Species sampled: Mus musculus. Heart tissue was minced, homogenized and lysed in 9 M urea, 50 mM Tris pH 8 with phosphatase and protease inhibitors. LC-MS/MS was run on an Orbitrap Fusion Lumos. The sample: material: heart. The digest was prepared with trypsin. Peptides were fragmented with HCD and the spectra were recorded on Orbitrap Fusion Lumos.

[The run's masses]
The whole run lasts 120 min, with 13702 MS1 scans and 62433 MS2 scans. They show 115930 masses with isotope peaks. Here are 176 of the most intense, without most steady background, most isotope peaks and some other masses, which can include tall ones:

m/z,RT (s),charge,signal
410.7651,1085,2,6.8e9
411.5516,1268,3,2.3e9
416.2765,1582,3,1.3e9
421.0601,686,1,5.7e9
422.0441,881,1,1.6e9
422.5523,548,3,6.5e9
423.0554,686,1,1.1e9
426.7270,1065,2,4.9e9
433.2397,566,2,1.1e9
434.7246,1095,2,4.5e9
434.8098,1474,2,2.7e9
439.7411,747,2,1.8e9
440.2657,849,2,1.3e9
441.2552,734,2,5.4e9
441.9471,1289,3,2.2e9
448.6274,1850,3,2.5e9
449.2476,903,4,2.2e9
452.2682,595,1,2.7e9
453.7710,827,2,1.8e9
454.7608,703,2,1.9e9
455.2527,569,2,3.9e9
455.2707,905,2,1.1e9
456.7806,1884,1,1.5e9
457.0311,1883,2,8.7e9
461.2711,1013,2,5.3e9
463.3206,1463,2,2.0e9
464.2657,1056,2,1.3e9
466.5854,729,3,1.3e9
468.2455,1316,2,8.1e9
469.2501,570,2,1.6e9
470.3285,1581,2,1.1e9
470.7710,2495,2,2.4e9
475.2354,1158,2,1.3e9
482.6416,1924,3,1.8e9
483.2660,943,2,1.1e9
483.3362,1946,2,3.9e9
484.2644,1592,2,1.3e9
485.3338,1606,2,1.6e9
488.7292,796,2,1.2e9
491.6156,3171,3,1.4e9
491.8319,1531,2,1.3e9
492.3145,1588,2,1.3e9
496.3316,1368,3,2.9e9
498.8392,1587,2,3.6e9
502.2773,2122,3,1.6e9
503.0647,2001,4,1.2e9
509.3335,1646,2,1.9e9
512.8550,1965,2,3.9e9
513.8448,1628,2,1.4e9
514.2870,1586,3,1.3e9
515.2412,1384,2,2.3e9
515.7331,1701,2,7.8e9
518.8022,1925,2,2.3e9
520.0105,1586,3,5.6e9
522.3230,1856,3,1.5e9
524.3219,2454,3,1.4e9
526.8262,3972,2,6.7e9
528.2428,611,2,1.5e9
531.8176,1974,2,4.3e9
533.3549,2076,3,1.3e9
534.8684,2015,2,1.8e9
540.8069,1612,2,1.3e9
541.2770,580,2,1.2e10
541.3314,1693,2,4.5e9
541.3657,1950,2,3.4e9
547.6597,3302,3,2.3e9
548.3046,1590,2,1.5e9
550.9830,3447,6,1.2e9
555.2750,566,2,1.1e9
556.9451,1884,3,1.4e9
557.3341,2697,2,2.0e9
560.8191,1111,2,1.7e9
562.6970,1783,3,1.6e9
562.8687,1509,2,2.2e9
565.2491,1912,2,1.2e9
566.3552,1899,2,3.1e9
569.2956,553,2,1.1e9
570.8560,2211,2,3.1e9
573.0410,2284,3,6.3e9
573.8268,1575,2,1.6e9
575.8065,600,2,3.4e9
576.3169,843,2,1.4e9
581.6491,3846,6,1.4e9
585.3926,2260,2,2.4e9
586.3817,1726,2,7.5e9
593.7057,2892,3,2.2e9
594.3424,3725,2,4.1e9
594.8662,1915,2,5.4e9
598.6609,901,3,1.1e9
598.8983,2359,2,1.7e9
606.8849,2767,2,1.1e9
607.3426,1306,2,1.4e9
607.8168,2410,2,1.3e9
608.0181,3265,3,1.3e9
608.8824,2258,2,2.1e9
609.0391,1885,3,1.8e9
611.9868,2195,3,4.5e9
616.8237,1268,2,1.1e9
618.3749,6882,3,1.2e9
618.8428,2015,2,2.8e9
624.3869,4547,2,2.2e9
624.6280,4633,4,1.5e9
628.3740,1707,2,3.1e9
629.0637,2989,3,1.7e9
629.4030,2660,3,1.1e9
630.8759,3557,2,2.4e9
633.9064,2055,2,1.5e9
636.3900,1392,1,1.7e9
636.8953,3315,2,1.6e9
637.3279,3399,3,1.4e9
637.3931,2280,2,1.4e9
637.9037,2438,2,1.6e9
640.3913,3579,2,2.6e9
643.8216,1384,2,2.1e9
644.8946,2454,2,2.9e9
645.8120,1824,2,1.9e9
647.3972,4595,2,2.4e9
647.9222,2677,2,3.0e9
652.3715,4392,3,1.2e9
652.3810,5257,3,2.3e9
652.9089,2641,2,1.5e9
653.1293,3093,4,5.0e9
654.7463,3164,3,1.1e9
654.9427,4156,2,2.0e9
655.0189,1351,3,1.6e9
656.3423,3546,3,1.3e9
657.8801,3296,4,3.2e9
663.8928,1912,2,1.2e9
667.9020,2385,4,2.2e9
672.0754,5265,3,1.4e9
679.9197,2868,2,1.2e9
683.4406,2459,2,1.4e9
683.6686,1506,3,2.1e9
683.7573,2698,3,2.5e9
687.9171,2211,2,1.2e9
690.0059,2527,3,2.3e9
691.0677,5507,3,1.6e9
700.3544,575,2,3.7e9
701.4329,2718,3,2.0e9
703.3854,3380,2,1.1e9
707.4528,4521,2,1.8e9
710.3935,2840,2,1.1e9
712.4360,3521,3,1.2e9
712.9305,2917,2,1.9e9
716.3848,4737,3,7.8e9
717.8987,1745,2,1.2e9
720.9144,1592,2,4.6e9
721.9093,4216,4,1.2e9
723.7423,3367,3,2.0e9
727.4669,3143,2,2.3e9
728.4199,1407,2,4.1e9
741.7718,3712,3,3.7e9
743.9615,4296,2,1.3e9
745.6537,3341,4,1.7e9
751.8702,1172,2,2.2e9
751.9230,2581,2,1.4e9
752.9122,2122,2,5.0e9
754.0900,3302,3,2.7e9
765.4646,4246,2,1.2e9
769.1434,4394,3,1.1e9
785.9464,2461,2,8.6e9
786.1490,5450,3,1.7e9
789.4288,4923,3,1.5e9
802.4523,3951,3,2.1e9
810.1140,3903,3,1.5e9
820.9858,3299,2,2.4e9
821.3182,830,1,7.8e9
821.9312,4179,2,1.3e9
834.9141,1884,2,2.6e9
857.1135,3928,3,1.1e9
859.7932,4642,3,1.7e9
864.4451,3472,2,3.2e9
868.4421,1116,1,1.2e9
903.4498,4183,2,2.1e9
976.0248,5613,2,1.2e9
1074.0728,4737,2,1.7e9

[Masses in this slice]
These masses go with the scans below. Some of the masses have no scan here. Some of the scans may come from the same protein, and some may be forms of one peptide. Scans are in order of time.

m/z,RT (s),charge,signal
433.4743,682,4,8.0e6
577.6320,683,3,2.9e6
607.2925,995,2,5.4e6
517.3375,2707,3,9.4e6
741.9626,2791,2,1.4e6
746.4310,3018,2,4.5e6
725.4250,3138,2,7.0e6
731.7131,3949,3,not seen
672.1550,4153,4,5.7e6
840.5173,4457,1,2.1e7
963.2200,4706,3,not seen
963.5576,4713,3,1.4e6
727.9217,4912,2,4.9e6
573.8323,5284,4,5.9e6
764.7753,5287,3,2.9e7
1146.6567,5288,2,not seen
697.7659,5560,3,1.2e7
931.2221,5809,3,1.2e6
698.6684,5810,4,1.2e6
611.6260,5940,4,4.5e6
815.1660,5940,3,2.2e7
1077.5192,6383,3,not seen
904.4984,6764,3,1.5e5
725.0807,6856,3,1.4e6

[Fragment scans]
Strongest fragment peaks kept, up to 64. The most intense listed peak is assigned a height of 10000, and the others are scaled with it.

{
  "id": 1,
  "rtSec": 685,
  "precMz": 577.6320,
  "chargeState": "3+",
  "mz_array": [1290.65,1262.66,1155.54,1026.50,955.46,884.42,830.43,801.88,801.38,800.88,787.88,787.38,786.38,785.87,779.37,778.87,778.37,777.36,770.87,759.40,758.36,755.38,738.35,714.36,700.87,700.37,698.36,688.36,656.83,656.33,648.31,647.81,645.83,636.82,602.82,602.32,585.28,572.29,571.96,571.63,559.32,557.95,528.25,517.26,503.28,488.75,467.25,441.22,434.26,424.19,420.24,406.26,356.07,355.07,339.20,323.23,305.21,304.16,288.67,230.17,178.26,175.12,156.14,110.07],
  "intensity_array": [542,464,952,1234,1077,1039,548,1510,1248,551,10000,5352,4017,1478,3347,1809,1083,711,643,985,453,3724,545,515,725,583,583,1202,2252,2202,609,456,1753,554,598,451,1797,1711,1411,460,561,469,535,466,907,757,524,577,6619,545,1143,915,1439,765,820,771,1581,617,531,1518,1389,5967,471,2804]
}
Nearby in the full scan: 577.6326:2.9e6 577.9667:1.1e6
Top hit: [TMTpro]-DREAAEGLGSHER, 99%
Annotated peaks: 175.12 y1 | 304.16 y2 | 441.22 y3 | 528.25 y4 | 585.28 y5 | 698.36 y6 | 755.38 y7 | 884.42 y8 | 955.46 y9 | 1026.50 y10 | 1155.54 y11 | 656.33 y12 2+ | 420.24 b1 | 288.67 b2 2+ | 488.75 b6 2+ | 517.26 b7 2+ | 602.32 b9 2+ | 1290.65 b10 | 645.83 b10 2+ | 714.36 b11 2+ | 424.19 y3-NH3 | 738.35 y7-NH3 | 647.81 y12-NH3 2+ | 559.32 b2-NH3 | 688.36 b3-NH3 | 759.40 b4-NH3 | 830.43 b5-NH3 | 636.82 b10-H2O 2+ | 1262.66 a10 | 571.63 prec-H2O 3+ | 571.96 prec-NH3 3+ | 110.07 Imm-H | 305.21 tag ion | 572.29 prec-NH3 3+ 13C | 602.82 b9 2+ 13C | 648.31 y12-NH3 2+ 13C | 656.83 y12 2+ 13C

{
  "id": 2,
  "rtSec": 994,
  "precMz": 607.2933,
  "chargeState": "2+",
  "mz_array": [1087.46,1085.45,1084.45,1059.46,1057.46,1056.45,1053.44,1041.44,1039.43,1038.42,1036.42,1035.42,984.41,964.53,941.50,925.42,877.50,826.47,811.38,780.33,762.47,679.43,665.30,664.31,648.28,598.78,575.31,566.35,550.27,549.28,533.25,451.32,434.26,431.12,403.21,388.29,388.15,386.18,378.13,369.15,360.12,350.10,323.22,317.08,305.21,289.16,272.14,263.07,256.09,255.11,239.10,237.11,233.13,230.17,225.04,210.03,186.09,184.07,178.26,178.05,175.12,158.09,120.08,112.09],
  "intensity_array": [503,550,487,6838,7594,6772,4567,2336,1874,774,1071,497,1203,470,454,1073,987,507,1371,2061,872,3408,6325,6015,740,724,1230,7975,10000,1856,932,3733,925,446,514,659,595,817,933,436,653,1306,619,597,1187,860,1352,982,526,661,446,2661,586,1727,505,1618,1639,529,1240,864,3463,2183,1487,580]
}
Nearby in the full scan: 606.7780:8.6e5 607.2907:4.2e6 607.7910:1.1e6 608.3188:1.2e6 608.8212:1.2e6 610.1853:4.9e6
Top hit: [TMTpro]-EDDFNNR, 99%
Annotated peaks: 175.12 y1 | 289.16 y2 | 403.21 y3 | 550.27 y4 | 665.30 y5 | 780.33 y6 | 434.26 b1 | 549.28 b2 | 664.31 b3 | 811.38 b4 | 925.42 b5 | 158.09 y1-NH3 | 272.14 y2-NH3 | 386.18 y3-NH3 | 533.25 y4-NH3 | 648.28 y5-NH3 | 598.78 prec-NH3 2+ | 378.13 int(DDF) | 112.09 Imm-R-NH3 | 120.08 Imm-F | 305.21 tag ion

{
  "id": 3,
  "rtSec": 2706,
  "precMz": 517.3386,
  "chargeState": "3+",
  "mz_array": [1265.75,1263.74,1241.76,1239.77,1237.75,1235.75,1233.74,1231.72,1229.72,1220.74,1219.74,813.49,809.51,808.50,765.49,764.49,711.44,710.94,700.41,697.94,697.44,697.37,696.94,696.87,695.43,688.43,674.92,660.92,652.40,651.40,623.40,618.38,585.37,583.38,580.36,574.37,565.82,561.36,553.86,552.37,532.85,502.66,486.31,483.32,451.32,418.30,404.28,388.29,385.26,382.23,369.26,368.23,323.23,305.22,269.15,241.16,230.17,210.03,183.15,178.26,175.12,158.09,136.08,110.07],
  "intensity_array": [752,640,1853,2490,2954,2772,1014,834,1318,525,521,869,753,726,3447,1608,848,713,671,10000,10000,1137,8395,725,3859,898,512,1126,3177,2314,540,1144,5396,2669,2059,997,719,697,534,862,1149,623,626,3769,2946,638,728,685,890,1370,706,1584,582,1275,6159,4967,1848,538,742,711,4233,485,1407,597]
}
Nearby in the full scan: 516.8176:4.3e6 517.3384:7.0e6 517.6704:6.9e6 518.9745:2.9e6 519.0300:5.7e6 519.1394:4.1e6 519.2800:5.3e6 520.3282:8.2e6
Top hit: [TMTpro]-K[TMTpro]LDVTPIR, 99%
Annotated peaks: 175.12 y1 | 385.26 y3 | 486.31 y4 | 585.37 y5 | 700.41 y6 | 813.49 y7 | 369.26 b1 2+ | 483.32 b3 2+ | 532.85 b4 2+ | 583.38 b5 2+ | 158.09 y1-NH3 | 368.23 y3-NH3 | 574.37 b5-H2O 2+ | 305.22 tag ion

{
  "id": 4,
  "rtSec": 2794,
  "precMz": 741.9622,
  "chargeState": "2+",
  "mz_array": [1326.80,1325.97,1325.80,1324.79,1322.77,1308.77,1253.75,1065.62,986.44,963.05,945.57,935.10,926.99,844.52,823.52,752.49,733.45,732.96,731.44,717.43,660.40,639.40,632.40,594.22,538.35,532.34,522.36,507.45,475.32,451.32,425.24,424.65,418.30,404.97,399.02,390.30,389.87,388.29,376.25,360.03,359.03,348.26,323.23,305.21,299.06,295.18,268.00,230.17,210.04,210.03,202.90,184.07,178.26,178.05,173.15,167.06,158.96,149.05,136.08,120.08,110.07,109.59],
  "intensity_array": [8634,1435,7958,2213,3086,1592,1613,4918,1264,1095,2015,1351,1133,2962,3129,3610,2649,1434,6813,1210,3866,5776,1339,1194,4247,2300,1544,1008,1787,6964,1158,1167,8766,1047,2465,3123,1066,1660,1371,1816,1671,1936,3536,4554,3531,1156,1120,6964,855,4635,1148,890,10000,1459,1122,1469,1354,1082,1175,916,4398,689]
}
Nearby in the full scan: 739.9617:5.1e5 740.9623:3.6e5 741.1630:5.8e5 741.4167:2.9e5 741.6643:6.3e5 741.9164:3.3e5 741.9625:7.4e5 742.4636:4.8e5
Top hit: [TMTpro]-INQALTSK[TMTpro], 99%
Annotated peaks: 451.32 y1 | 538.35 y2 | 639.40 y3 | 752.49 y4 | 823.52 y5 | 1065.62 y7 | 418.30 b1 | 532.34 b2 | 660.40 b3 | 731.44 b4 | 844.52 b5 | 945.57 b6 | 390.30 a1 | 632.40 a3 | 732.96 prec-H2O 2+ | 733.45 prec-NH3 2+ | 305.21 tag ion

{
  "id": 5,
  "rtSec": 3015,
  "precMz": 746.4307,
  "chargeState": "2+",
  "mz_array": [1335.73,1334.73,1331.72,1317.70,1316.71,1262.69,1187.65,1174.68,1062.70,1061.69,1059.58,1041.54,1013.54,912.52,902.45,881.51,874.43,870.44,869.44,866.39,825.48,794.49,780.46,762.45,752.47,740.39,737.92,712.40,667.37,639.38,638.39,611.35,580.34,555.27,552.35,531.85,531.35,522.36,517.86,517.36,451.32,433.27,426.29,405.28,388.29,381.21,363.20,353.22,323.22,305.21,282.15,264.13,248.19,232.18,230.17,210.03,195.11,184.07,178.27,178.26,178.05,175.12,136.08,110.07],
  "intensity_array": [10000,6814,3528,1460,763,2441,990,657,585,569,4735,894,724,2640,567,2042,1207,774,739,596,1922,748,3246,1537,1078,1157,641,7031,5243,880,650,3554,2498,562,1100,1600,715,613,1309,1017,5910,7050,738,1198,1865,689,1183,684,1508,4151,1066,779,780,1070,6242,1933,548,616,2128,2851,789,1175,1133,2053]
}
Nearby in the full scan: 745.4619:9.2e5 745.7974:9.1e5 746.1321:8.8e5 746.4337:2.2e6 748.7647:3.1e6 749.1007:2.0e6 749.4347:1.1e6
Top hit: [TMTpro]-QFSITC[Carbamidomethyl]K[TMTpro], 99%
Annotated peaks: 451.32 y1 | 611.35 y2 | 712.40 y3 | 825.48 y4 | 912.52 y5 | 1059.58 y6 | 433.27 b1 | 580.34 b2 | 667.37 b3 | 780.46 b4 | 881.51 b5 | 1041.54 b6 | 762.45 b4-H2O | 405.28 a1 | 552.35 a2 | 639.38 a3 | 752.47 a4 | 1013.54 a6 | 737.92 prec-NH3 2+ | 305.21 tag ion

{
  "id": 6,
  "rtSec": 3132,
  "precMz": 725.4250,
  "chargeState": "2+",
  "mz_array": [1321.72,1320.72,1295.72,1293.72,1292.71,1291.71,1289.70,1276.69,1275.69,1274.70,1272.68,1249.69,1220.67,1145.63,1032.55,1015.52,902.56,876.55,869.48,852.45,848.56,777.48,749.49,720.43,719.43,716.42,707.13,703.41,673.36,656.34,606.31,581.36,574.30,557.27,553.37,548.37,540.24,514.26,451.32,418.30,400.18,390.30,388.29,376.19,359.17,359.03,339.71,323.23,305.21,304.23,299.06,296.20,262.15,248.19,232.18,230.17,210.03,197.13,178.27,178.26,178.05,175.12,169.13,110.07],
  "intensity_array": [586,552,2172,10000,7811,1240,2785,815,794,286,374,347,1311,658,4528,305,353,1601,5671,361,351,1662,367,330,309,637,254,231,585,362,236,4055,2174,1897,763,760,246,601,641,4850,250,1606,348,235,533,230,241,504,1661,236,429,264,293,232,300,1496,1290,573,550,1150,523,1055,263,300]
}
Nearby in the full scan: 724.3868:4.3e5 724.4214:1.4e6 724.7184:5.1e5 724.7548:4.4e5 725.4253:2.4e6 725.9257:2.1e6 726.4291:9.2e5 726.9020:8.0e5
Top hit: [TMTpro]-LYPVVPTNSR, 99%
Annotated peaks: 175.12 y1 | 262.15 y2 | 376.19 y3 | 574.30 y5 | 673.36 y6 | 869.48 y8 | 1032.55 y9 | 418.30 b1 | 581.36 b2 | 777.48 b4 | 876.55 b5 | 359.17 y3-NH3 | 557.27 y5-NH3 | 656.34 y6-NH3 | 852.45 y8-NH3 | 1015.52 y9-NH3 | 390.30 a1 | 553.37 a2 | 749.49 a4 | 848.56 a5 | 716.42 prec-H2O 2+ | 169.13 int(PV-CO) | 197.13 int(PV) | 296.20 int(PVV) | 400.18 int(PTNS) | 305.21 tag ion

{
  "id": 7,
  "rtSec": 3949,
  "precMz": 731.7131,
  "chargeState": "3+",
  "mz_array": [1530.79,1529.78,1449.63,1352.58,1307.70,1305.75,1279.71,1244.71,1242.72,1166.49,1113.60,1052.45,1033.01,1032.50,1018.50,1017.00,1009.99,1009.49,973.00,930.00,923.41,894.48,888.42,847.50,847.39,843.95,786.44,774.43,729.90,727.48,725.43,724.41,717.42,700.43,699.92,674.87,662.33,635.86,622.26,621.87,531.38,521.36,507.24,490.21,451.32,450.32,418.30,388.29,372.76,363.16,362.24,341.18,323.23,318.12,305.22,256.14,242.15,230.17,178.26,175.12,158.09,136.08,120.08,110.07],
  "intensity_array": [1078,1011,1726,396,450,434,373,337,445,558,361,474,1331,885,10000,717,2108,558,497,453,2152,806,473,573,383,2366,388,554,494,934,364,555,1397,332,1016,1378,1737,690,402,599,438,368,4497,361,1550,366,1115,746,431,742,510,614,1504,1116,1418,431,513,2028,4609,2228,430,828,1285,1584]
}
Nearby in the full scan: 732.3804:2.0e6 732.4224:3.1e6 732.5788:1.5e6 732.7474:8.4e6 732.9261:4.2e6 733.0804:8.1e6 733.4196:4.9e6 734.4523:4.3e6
Top hit: [TMTpro]-LIGRPWNEGMLDTAC[Carbamidomethyl]R, 99%
Annotated peaks: 175.12 y1 | 507.24 y4 | 622.26 y5 | 923.41 y8 | 1052.45 y9 | 1166.49 y10 | 1352.58 y11 | 1449.63 y12 | 888.42 y15 2+ | 418.30 b1 | 531.38 b2 | 372.76 b4 2+ | 635.86 b8 2+ | 729.90 b10 2+ | 786.44 b11 2+ | 843.95 b12 2+ | 894.48 b13 2+ | 930.00 b14 2+ | 158.09 y1-NH3 | 318.12 y2-NH3 | 490.21 y4-NH3 | 727.48 b4-NH3 | 305.22 tag ion

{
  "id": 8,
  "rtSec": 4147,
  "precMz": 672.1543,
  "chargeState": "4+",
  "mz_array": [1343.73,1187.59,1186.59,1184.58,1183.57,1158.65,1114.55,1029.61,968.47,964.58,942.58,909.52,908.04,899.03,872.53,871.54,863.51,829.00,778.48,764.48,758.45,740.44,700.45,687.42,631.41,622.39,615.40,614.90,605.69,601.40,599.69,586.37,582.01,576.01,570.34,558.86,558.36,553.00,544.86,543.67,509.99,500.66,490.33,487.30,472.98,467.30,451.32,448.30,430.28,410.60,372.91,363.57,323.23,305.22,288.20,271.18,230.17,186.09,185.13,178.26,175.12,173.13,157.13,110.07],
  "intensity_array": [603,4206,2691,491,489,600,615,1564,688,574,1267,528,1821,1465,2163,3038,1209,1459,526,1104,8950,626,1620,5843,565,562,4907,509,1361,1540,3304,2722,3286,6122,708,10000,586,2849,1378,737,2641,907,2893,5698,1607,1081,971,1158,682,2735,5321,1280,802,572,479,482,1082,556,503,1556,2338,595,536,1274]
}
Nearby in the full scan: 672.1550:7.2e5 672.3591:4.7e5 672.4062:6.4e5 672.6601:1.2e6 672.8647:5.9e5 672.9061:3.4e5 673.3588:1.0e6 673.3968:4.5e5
Top hit: [TMTpro]-LK[TMTpro]EHIIGQESAIATVGAAIR, 99%
Annotated peaks: 175.12 y1 | 288.20 y2 | 430.28 y4 | 487.30 y5 | 586.37 y6 | 687.42 y7 | 758.45 y8 | 871.54 y9 | 942.58 y10 | 1029.61 y11 | 1158.65 y12 | 1343.73 y14 | 490.33 b3 2+ | 558.86 b4 2+ | 372.91 b4 3+ | 615.40 b5 2+ | 410.60 b5 3+ | 448.30 b6 3+ | 700.45 b7 2+ | 467.30 b7 3+ | 764.48 b8 2+ | 509.99 b8 3+ | 829.00 b9 2+ | 553.00 b9 3+ | 582.01 b10 3+ | 908.04 b11 2+ | 605.69 b11 3+ | 964.58 b12 2+ | 271.18 y2-NH3 | 740.44 y8-H2O | 863.51 b10-H2O 2+ | 899.03 b11-H2O 2+ | 157.13 int(AI-CO) | 185.13 int(AI) | 186.09 int(GQ) | 110.07 Imm-H | 305.22 tag ion
Further peaks fit a co-eluting peptide: [TMTpro]-AFVVGMMER [z=2] - 622.39 b3 | 778.48 b5 | 909.52 b6 | 968.47 y8

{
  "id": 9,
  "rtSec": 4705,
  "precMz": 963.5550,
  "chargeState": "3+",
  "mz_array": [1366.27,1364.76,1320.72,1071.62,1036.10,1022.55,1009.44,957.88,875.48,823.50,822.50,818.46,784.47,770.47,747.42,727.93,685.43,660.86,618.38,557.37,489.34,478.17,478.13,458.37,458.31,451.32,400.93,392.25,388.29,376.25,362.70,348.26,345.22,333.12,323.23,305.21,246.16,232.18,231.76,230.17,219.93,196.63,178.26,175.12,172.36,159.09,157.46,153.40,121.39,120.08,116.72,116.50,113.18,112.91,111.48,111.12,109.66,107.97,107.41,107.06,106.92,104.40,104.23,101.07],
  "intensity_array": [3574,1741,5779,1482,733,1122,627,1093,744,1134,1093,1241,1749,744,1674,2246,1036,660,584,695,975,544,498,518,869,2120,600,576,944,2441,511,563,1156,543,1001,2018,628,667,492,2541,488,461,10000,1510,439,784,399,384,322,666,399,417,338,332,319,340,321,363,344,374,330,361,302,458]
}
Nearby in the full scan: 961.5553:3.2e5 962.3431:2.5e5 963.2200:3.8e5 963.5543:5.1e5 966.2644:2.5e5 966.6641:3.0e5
Top hit: [TMTpro]-ALEEAGFK[TMTpro]LPC[Carbamidomethyl]QLHQVIVAR with an M+1 precursor, 99%
Annotated peaks: 175.12 y1 | 246.16 y2 | 345.22 y3 | 458.31 y4 | 557.37 y5 | 685.43 y6 | 822.50 y7 | 1320.72 y11 | 660.86 y11 2+ | 376.25 b1 | 489.34 b2 | 618.38 b3 | 747.42 b4 | 818.46 b5 | 875.48 b6 | 1022.55 b7 | 727.93 b8 2+ | 784.47 b9 2+ | 348.26 a1 | 101.07 Imm-Q | 120.08 Imm-F | 305.21 tag ion | 823.50 y7 13C

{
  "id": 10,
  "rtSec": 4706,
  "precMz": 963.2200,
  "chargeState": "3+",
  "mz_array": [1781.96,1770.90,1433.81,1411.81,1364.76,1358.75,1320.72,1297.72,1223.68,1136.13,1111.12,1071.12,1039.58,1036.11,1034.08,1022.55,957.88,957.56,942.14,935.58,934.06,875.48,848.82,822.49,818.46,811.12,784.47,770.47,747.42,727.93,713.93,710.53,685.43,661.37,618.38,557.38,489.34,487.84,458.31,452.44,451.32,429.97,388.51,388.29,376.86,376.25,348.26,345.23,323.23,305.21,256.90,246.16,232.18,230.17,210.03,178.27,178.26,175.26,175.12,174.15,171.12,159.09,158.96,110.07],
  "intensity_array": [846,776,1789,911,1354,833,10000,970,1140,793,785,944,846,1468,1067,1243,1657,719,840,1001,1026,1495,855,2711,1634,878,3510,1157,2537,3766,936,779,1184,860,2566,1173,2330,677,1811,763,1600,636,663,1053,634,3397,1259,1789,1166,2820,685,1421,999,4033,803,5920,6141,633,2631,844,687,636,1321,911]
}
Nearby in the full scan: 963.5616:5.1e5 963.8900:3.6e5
Top hit: [TMTpro]-ALEEAGFK[TMTpro]LPC[Carbamidomethyl]QLHQVIVAR, 99%
Annotated peaks: 175.12 y1 | 246.16 y2 | 345.23 y3 | 458.31 y4 | 557.38 y5 | 685.43 y6 | 822.49 y7 | 935.58 y8 | 1320.72 y11 | 1433.81 y12 | 1071.12 y16 2+ | 376.25 b1 | 489.34 b2 | 618.38 b3 | 747.42 b4 | 818.46 b5 | 875.48 b6 | 1022.55 b7 | 727.93 b8 2+ | 784.47 b9 2+ | 348.26 a1 | 110.07 Imm-H | 305.21 tag ion

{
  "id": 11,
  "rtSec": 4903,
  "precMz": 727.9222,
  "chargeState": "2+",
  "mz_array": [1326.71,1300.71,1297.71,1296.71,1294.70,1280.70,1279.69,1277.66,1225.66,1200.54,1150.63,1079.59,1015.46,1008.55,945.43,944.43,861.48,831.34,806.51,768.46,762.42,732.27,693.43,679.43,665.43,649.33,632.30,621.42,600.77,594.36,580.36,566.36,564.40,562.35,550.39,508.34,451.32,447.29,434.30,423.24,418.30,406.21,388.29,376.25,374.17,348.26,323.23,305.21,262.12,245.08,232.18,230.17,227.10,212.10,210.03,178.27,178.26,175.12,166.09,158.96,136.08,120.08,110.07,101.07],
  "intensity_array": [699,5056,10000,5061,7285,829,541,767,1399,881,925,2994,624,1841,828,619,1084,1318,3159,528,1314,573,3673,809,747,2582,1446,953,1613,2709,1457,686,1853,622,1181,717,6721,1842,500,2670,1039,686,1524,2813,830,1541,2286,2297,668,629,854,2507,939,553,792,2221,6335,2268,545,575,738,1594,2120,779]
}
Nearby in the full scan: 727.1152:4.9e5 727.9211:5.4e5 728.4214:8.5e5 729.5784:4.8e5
Top hit: [TMTpro]-AAFVLPEFTR, 99%
Annotated peaks: 175.12 y1 | 423.24 y3 | 649.33 y5 | 762.42 y6 | 861.48 y7 | 1008.55 y8 | 1079.59 y9 | 376.25 b1 | 447.29 b2 | 594.36 b3 | 693.43 b4 | 806.51 b5 | 1280.70 b9 | 406.21 y3-NH3 | 632.30 y5-NH3 | 348.26 a1 | 566.36 a3 | 665.43 a4 | 374.17 int(PEF) | 120.08 Imm-F | 305.21 tag ion

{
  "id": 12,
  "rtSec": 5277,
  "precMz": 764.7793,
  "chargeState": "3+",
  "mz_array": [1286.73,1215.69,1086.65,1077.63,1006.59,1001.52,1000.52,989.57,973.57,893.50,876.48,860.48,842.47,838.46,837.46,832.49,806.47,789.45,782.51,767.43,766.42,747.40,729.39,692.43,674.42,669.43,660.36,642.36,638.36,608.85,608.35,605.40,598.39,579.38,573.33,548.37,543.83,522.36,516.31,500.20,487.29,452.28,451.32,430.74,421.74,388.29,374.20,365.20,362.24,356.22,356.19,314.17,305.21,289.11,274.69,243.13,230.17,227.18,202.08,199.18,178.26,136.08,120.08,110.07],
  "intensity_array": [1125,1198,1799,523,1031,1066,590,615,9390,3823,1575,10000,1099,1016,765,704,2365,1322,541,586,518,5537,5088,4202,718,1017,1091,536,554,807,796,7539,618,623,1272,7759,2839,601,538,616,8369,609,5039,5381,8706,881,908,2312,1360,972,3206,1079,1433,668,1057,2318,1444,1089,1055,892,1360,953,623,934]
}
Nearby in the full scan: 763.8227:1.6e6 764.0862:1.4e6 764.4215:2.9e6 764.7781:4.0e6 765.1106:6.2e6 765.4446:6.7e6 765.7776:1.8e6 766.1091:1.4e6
Top hit: [TMTpro]-GPGGSSLLIEALSNSGPK[TMTpro], 90%
Annotated peaks: 451.32 y1 | 548.37 y2 | 274.69 y2 2+ | 605.40 y3 | 692.43 y4 | 806.47 y5 | 893.50 y6 | 1006.59 y7 | 1077.63 y8 | 362.24 b1 | 516.31 b3 | 573.33 b4 | 660.36 b5 | 747.40 b6 | 860.48 b7 | 973.57 b8 | 1086.65 b9 | 1215.69 b10 | 1286.73 b11 | 674.42 y4-H2O | 789.45 y5-NH3 | 876.48 y6-NH3 | 989.57 y7-NH3 | 642.36 b5-H2O | 729.39 b6-H2O | 842.47 b7-H2O | 832.49 a7 | 199.18 int(LL-CO) | 202.08 int(SN) | 227.18 int(LL) | 243.13 int(IE) | 289.11 int(SNS) | 314.17 int(IEA) | 356.22 int(LIE) | 305.21 tag ion

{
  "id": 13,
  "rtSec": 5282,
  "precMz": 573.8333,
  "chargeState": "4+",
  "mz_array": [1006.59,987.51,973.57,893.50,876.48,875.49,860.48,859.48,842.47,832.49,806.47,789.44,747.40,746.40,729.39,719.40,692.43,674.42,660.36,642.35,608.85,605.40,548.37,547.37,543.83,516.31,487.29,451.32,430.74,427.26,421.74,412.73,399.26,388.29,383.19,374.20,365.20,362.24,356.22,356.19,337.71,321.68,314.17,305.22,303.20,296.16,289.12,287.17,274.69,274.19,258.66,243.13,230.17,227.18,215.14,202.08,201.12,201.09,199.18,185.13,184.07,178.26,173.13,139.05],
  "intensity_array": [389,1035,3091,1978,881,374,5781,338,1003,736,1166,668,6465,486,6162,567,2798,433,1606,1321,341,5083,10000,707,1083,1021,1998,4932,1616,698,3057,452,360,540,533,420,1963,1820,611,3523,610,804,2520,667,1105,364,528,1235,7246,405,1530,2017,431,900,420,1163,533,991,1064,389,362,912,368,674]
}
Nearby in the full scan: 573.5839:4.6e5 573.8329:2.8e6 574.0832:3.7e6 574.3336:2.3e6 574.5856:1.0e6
The same neutral mass as scan 12, in a different charge state and at about the same time. Shared peaks include that scan's y1, y2, y2 2+, y3, y4, y5, y6 and y7.
Top hit: [TMTpro]-GPGGSSLLIEALSNSGPK[TMTpro], 99%
Annotated peaks: 451.32 y1 | 548.37 y2 | 274.69 y2 2+ | 605.40 y3 | 303.20 y3 2+ | 692.43 y4 | 806.47 y5 | 893.50 y6 | 1006.59 y7 | 362.24 b1 | 516.31 b3 | 660.36 b5 | 747.40 b6 | 860.48 b7 | 973.57 b8 | 674.42 y4-H2O | 337.71 y4-H2O 2+ | 789.44 y5-NH3 | 875.49 y6-H2O | 876.48 y6-NH3 | 642.35 b5-H2O | 729.39 b6-H2O | 842.47 b7-H2O | 719.40 a6 | 832.49 a7 | 173.13 int(SL-CO) | 184.07 int(SN-H2O) | 185.13 int(AL) | 199.18 int(LL-CO) | 201.09 int(EA) | 201.12 int(SL) | 202.08 int(SN) | 215.14 int(IE-CO) | 227.18 int(LL) | 243.13 int(IE) | 289.12 int(SNS) | 296.16 int(IEA-H2O) | 314.17 int(IEA) | 356.22 int(LIE) | 427.26 int(LIEA) | 305.22 tag ion

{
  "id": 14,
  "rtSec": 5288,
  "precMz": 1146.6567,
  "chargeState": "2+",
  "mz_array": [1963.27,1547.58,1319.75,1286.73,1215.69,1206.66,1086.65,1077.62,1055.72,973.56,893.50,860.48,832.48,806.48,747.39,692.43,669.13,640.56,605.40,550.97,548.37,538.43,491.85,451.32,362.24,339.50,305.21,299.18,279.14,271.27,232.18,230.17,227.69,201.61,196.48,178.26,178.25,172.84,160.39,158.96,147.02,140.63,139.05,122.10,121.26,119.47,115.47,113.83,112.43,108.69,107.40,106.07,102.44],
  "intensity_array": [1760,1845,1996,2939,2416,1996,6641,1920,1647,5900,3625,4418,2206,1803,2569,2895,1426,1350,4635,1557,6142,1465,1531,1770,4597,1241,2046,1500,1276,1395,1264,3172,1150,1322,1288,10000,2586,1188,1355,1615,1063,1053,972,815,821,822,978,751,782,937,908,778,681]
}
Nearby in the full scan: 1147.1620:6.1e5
The same neutral mass as scan 13, in a different charge state and at about the same time. The peaks in common include that scan's b7, b8, y1, y2, y3, y4, y5 and y6.
Top hit: [TMTpro]-GPGGSSLLIEALSNSGPK[TMTpro], 99%
Annotated peaks: 451.32 y1 | 548.37 y2 | 605.40 y3 | 692.43 y4 | 806.48 y5 | 893.50 y6 | 1077.62 y8 | 1206.66 y9 | 1319.75 y10 | 362.24 b1 | 747.39 b6 | 860.48 b7 | 973.56 b8 | 1086.65 b9 | 1215.69 b10 | 1286.73 b11 | 832.48 a7 | 305.21 tag ion

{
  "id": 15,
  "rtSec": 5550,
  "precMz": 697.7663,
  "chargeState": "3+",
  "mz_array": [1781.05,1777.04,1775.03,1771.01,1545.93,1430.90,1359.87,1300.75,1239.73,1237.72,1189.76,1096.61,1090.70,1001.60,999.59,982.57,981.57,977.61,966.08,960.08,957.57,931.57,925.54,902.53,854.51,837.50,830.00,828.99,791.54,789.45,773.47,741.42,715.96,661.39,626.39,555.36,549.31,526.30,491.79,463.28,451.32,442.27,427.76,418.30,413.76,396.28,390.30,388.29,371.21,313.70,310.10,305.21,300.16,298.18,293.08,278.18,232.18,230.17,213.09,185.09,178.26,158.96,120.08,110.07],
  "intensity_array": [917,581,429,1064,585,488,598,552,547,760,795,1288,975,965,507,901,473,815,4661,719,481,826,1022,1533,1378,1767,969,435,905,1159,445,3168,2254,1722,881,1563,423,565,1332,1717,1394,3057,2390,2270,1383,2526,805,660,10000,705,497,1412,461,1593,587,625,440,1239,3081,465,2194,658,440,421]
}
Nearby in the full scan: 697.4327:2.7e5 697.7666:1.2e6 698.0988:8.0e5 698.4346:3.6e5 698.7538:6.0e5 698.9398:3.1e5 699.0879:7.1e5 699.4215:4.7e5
Top hit: [TMTpro]-IQDAGLVLADALRK[TMTpro], 99%
Annotated peaks: 451.32 y1 | 791.54 y4 | 396.28 y4 2+ | 977.61 y6 | 1090.70 y7 | 1189.76 y8 | 1359.87 y10 | 1430.90 y11 | 715.96 y11 2+ | 1545.93 y12 | 773.47 y12 2+ | 837.50 y13 2+ | 418.30 b1 | 661.39 b3 | 789.45 b5 | 902.53 b6 | 1001.60 b7 | 1300.75 b10 | 828.99 y13-NH3 2+ | 390.30 a1 | 300.16 int(LAD) | 305.21 tag ion

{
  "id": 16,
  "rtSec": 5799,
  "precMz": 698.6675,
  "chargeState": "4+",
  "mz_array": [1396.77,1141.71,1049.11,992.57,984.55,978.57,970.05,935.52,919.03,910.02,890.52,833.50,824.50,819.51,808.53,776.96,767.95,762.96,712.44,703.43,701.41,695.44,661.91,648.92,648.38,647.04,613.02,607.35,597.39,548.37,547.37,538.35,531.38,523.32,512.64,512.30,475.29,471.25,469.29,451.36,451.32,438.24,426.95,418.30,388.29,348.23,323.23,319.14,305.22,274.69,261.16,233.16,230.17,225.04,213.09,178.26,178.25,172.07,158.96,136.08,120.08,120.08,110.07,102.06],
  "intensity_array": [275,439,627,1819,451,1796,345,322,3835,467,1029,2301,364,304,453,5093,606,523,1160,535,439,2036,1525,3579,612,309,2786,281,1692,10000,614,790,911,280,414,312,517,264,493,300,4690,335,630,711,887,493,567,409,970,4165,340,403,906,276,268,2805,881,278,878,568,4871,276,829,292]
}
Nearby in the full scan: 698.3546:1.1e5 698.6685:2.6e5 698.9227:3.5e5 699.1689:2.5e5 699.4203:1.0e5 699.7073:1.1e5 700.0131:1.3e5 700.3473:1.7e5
Top hit: [TMTpro]-IITEK[TMTpro]ETEINGFLFPK[TMTpro], 99%
Annotated peaks: 451.32 y1 | 548.37 y2 | 274.69 y2 2+ | 695.44 y3 | 348.23 y3 2+ | 808.53 y4 | 418.30 b1 | 531.38 b2 | 597.39 b5 2+ | 661.91 b6 2+ | 712.44 b7 2+ | 776.96 b8 2+ | 833.50 b9 2+ | 890.52 b10 2+ | 919.03 b11 2+ | 992.57 b12 2+ | 1049.11 b13 2+ | 703.43 b7-H2O 2+ | 767.95 b8-H2O 2+ | 824.50 b9-H2O 2+ | 910.02 b11-H2O 2+ | 172.07 int(NG) | 233.16 int(FL-CO) | 261.16 int(FL) | 319.14 int(NGF) | 102.06 Imm-E | 120.08 Imm-F | 305.22 tag ion

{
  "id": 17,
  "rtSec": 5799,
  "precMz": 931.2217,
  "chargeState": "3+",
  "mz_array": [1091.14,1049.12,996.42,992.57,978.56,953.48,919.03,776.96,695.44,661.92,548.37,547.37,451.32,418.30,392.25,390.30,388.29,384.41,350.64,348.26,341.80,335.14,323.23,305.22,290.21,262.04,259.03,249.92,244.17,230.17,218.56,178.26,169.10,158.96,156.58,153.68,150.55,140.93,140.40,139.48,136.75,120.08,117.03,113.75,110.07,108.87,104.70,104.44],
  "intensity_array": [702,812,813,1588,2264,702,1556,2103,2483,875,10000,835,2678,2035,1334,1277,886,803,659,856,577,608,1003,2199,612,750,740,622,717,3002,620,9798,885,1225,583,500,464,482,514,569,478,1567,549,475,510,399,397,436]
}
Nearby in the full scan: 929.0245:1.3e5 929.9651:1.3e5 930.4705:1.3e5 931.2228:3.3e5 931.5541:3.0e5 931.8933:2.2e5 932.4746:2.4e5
Same neutral mass as scan 16, at another charge and at about the same time. The peaks in common include scan 16's b6 2+, b8 2+, b11 2+, b12 2+, b13 2+, y1, y2 and y3.
Top hit: [TMTpro]-IITEK[TMTpro]ETEINGFLFPK[TMTpro], 99%
Annotated peaks: 451.32 y1 | 548.37 y2 | 695.44 y3 | 418.30 b1 | 661.92 b6 2+ | 776.96 b8 2+ | 919.03 b11 2+ | 992.57 b12 2+ | 1049.12 b13 2+ | 390.30 a1 | 120.08 Imm-F | 305.22 tag ion

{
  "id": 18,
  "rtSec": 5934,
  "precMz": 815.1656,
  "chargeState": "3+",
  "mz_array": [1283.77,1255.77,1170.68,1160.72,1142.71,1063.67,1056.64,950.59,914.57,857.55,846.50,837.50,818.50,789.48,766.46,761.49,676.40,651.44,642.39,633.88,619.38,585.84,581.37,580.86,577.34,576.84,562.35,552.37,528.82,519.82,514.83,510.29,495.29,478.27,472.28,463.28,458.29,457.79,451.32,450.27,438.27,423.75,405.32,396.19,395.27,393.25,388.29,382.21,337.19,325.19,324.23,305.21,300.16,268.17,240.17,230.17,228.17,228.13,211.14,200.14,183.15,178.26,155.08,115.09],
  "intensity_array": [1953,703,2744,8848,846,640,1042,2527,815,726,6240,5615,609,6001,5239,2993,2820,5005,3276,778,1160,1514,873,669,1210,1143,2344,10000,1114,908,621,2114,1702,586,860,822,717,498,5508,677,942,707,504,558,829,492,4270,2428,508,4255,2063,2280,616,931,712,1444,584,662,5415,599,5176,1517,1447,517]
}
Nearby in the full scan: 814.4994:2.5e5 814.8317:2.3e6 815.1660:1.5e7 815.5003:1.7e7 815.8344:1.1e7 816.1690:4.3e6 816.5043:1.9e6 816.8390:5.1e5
Top hit: K[TMTpro]EGGLGPLNIPLLADVTK[TMTpro], 99%
Annotated peaks: 451.32 y1 | 552.37 y2 | 651.44 y3 | 766.46 y4 | 837.50 y5 | 950.59 y6 | 1063.67 y7 | 1160.72 y8 | 580.86 y8 2+ | 562.35 b2 | 619.38 b3 | 676.40 b4 | 789.48 b5 | 846.50 b6 | 423.75 b6 2+ | 472.28 b7 2+ | 1056.64 b8 | 528.82 b8 2+ | 1170.68 b9 | 585.84 b9 2+ | 1283.77 b10 | 642.39 b10 2+ | 1142.71 y8-H2O | 463.28 b7-H2O 2+ | 519.82 b8-H2O 2+ | 576.84 b9-H2O 2+ | 633.88 b10-NH3 2+ | 405.32 a1 | 761.49 a5 | 818.50 a6 | 1255.77 a10 | 155.08 int(GP) | 183.15 int(PL-CO) | 200.14 int(LN-CO) | 211.14 int(PL) | 228.13 int(LN) | 268.17 int(LGP) | 300.16 int(LAD) | 324.23 int(IPL) | 325.19 int(PLN) | 382.21 int(GPLN) | 395.27 int(PLLA) | 438.27 int(PLNI) | 510.29 int(PLLAD) | 305.21 tag ion | 577.34 b9-H2O 2+ 13C | 581.37 y8 2+ 13C

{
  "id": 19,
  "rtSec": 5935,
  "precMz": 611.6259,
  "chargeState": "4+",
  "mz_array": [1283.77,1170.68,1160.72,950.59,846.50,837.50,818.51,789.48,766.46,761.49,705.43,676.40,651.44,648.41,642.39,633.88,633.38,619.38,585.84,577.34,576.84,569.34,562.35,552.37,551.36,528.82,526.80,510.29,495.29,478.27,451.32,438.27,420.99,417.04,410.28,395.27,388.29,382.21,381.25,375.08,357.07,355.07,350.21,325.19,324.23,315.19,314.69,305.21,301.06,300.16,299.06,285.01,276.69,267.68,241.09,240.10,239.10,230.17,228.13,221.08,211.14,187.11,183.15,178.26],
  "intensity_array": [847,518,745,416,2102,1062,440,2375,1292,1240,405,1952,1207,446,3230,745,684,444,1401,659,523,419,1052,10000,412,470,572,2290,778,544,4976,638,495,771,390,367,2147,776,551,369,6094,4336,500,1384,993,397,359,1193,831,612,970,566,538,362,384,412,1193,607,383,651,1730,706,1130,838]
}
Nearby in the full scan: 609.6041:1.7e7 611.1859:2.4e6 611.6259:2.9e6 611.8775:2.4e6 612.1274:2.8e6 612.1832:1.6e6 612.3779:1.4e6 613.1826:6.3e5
Same neutral mass as scan 18, in a different charge state and at about the same time. Recurring here: that scan's b10 2+, y1, y2, y3, y4, y5, y6 and y8.
Top hit: K[TMTpro]EGGLGPLNIPLLADVTK[TMTpro], 99%
Annotated peaks: 451.32 y1 | 552.37 y2 | 276.69 y2 2+ | 651.44 y3 | 766.46 y4 | 837.50 y5 | 950.59 y6 | 1160.72 y8 | 562.35 b2 | 619.38 b3 | 676.40 b4 | 789.48 b5 | 846.50 b6 | 528.82 b8 2+ | 1170.68 b9 | 585.84 b9 2+ | 1283.77 b10 | 642.39 b10 2+ | 267.68 y2-H2O 2+ | 576.84 b9-H2O 2+ | 577.34 b9-NH3 2+ | 633.38 b10-H2O 2+ | 633.88 b10-NH3 2+ | 761.49 a5 | 183.15 int(PL-CO) | 211.14 int(PL) | 228.13 int(LN) | 300.16 int(LAD) | 324.23 int(IPL) | 325.19 int(PLN) | 382.21 int(GPLN) | 395.27 int(PLLA) | 438.27 int(PLNI) | 510.29 int(PLLAD) | 648.41 int(PLNIPL) | 305.21 tag ion

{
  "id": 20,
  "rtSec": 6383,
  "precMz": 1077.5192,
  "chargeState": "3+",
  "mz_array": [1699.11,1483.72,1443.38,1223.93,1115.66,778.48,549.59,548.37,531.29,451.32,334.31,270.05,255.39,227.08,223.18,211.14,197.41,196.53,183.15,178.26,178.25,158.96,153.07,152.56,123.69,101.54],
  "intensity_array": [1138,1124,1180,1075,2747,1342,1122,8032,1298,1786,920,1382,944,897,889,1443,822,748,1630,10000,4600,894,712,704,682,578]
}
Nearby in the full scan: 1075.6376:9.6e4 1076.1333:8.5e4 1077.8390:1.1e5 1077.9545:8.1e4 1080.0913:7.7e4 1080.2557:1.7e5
Top hit: unknown

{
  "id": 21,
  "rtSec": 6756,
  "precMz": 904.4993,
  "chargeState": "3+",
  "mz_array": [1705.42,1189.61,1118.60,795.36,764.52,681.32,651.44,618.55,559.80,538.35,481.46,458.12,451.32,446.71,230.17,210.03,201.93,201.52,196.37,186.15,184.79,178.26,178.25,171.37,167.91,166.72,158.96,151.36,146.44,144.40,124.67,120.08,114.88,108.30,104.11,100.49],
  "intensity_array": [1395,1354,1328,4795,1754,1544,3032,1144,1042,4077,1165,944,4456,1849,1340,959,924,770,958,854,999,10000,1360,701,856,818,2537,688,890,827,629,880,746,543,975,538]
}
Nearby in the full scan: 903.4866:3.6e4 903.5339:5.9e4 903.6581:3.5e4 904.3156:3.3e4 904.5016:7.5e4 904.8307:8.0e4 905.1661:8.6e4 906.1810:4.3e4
Top hit: HLDSDLNPLLAVGNC[Carbamidomethyl]TLNLLSK[TMTpro], 90%
Annotated peaks: 451.32 y1 | 538.35 y2 | 651.44 y3 | 764.52 y4 | 681.32 b6 | 795.36 b7 | 446.71 b8 2+ | 1118.60 b10 | 559.80 b10 2+ | 1189.61 b11

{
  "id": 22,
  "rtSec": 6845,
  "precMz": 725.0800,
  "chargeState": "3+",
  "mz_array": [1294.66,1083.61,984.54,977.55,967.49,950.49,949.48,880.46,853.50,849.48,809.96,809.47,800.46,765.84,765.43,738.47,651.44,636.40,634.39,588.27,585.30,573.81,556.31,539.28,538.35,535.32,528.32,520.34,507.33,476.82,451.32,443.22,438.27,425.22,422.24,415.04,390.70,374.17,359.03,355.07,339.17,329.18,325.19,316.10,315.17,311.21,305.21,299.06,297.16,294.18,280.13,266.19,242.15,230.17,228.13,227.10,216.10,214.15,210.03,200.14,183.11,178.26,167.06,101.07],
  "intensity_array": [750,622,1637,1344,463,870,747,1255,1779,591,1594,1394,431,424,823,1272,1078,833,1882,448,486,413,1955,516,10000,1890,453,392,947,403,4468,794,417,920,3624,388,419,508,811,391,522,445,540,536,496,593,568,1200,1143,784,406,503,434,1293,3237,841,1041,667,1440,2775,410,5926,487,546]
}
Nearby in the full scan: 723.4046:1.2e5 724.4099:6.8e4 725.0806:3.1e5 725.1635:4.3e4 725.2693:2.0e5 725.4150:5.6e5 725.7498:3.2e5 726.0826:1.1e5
Top hit: NLSQLPPVQIVMDSLSK[TMTpro], 99%
Annotated peaks: 451.32 y1 | 538.35 y2 | 651.44 y3 | 738.47 y4 | 853.50 y5 | 984.54 y6 | 1083.61 y7 | 809.47 y12 2+ | 228.13 b2 | 315.17 b3 | 443.22 b4 | 556.31 b5 | 849.48 b8 | 977.55 b9 | 520.34 y2-H2O | 800.46 y12-H2O 2+ | 297.16 b3-H2O | 425.22 b4-H2O | 539.28 b5-NH3 | 200.14 a2 | 214.15 int(QL-CO) | 216.10 int(SQ) | 242.15 int(QL) | 294.18 int(PPV) | 325.19 int(PVQ) | 329.18 int(LSQ) | 422.24 int(PPVQ) | 438.27 int(PVQI) | 535.32 int(PPVQI) | 634.39 int(PPVQIV) | 101.07 Imm-Q | 305.21 tag ion

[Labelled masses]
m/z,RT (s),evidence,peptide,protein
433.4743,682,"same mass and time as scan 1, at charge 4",[TMTpro]-DREAAEGLGSHER,Capn2
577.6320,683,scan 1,[TMTpro]-DREAAEGLGSHER,Capn2
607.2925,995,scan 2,[TMTpro]-EDDFNNR,Clpb
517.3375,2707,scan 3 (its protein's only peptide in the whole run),[TMTpro]-K[TMTpro]LDVTPIR,Adgrf5 (rests on one peptide)
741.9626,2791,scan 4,[TMTpro]-INQALTSK[TMTpro],Rpap3
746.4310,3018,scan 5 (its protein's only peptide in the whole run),[TMTpro]-QFSITC[Carbamidomethyl]K[TMTpro],Cr1l (rests on one peptide)
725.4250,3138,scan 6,[TMTpro]-LYPVVPTNSR,Cyp27a1
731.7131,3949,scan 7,[TMTpro]-LIGRPWNEGMLDTAC[Carbamidomethyl]R,a variant or close relative of Aox1
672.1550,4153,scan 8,[TMTpro]-LK[TMTpro]EHIIGQESAIATVGAAIR,Clpb
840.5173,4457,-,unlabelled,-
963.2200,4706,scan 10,[TMTpro]-ALEEAGFK[TMTpro]LPC[Carbamidomethyl]QLHQVIVAR,Capn2
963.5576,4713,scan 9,[TMTpro]-ALEEAGFK[TMTpro]LPC[Carbamidomethyl]QLHQVIVAR with an M+1 precursor,Capn2
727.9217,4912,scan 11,[TMTpro]-AAFVLPEFTR,Srm
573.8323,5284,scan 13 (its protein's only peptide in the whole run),[TMTpro]-GPGGSSLLIEALSNSGPK[TMTpro],Taco1 (rests on one peptide)
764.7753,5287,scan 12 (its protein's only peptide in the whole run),[TMTpro]-GPGGSSLLIEALSNSGPK[TMTpro],Taco1 (rests on one peptide)
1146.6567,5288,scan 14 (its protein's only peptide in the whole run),[TMTpro]-GPGGSSLLIEALSNSGPK[TMTpro],Taco1 (rests on one peptide)
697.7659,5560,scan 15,[TMTpro]-IQDAGLVLADALRK[TMTpro],Adhfe1
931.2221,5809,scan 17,[TMTpro]-IITEK[TMTpro]ETEINGFLFPK[TMTpro],Cyp27a1
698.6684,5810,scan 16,[TMTpro]-IITEK[TMTpro]ETEINGFLFPK[TMTpro],Cyp27a1
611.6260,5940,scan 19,K[TMTpro]EGGLGPLNIPLLADVTK[TMTpro],Prdx2
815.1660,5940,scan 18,K[TMTpro]EGGLGPLNIPLLADVTK[TMTpro],Prdx2
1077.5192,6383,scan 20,unlabelled,-
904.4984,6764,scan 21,HLDSDLNPLLAVGNC[Carbamidomethyl]TLNLLSK[TMTpro],Aox1
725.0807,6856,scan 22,NLSQLPPVQIVMDSLSK[TMTpro],Adhfe1

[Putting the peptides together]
- Scans 1, 9 and 10: 2 peptides of Calpain-2 catalytic subunit (Capn2, O08529). These scans cover residues 11-23 and 630-649 of its 700 residues.
- Scans 2 and 8: 2 peptides of Mitochondrial disaggregase (Clpb, Q60649). These scans cover residues 221-227 and 313-332 of its 677 residues.
- Scans 6, 16 and 17: 2 peptides of Sterol 26-hydroxylase, mitochondrial (Cyp27a1, Q9DBG1). These scans cover residues 398-423 of its 533 residues.
- Scans 7 and 21: 2 peptides of Aldehyde oxidase 1 (Aox1, O54754) or of its close relatives.
- Scans 15 and 22: 2 peptides of Hydroxyacid-oxoacid transhydrogenase, mitochondrial (Adhfe1, Q8R0N6). These scans cover residues 81-97 and 394-407 of its 465 residues.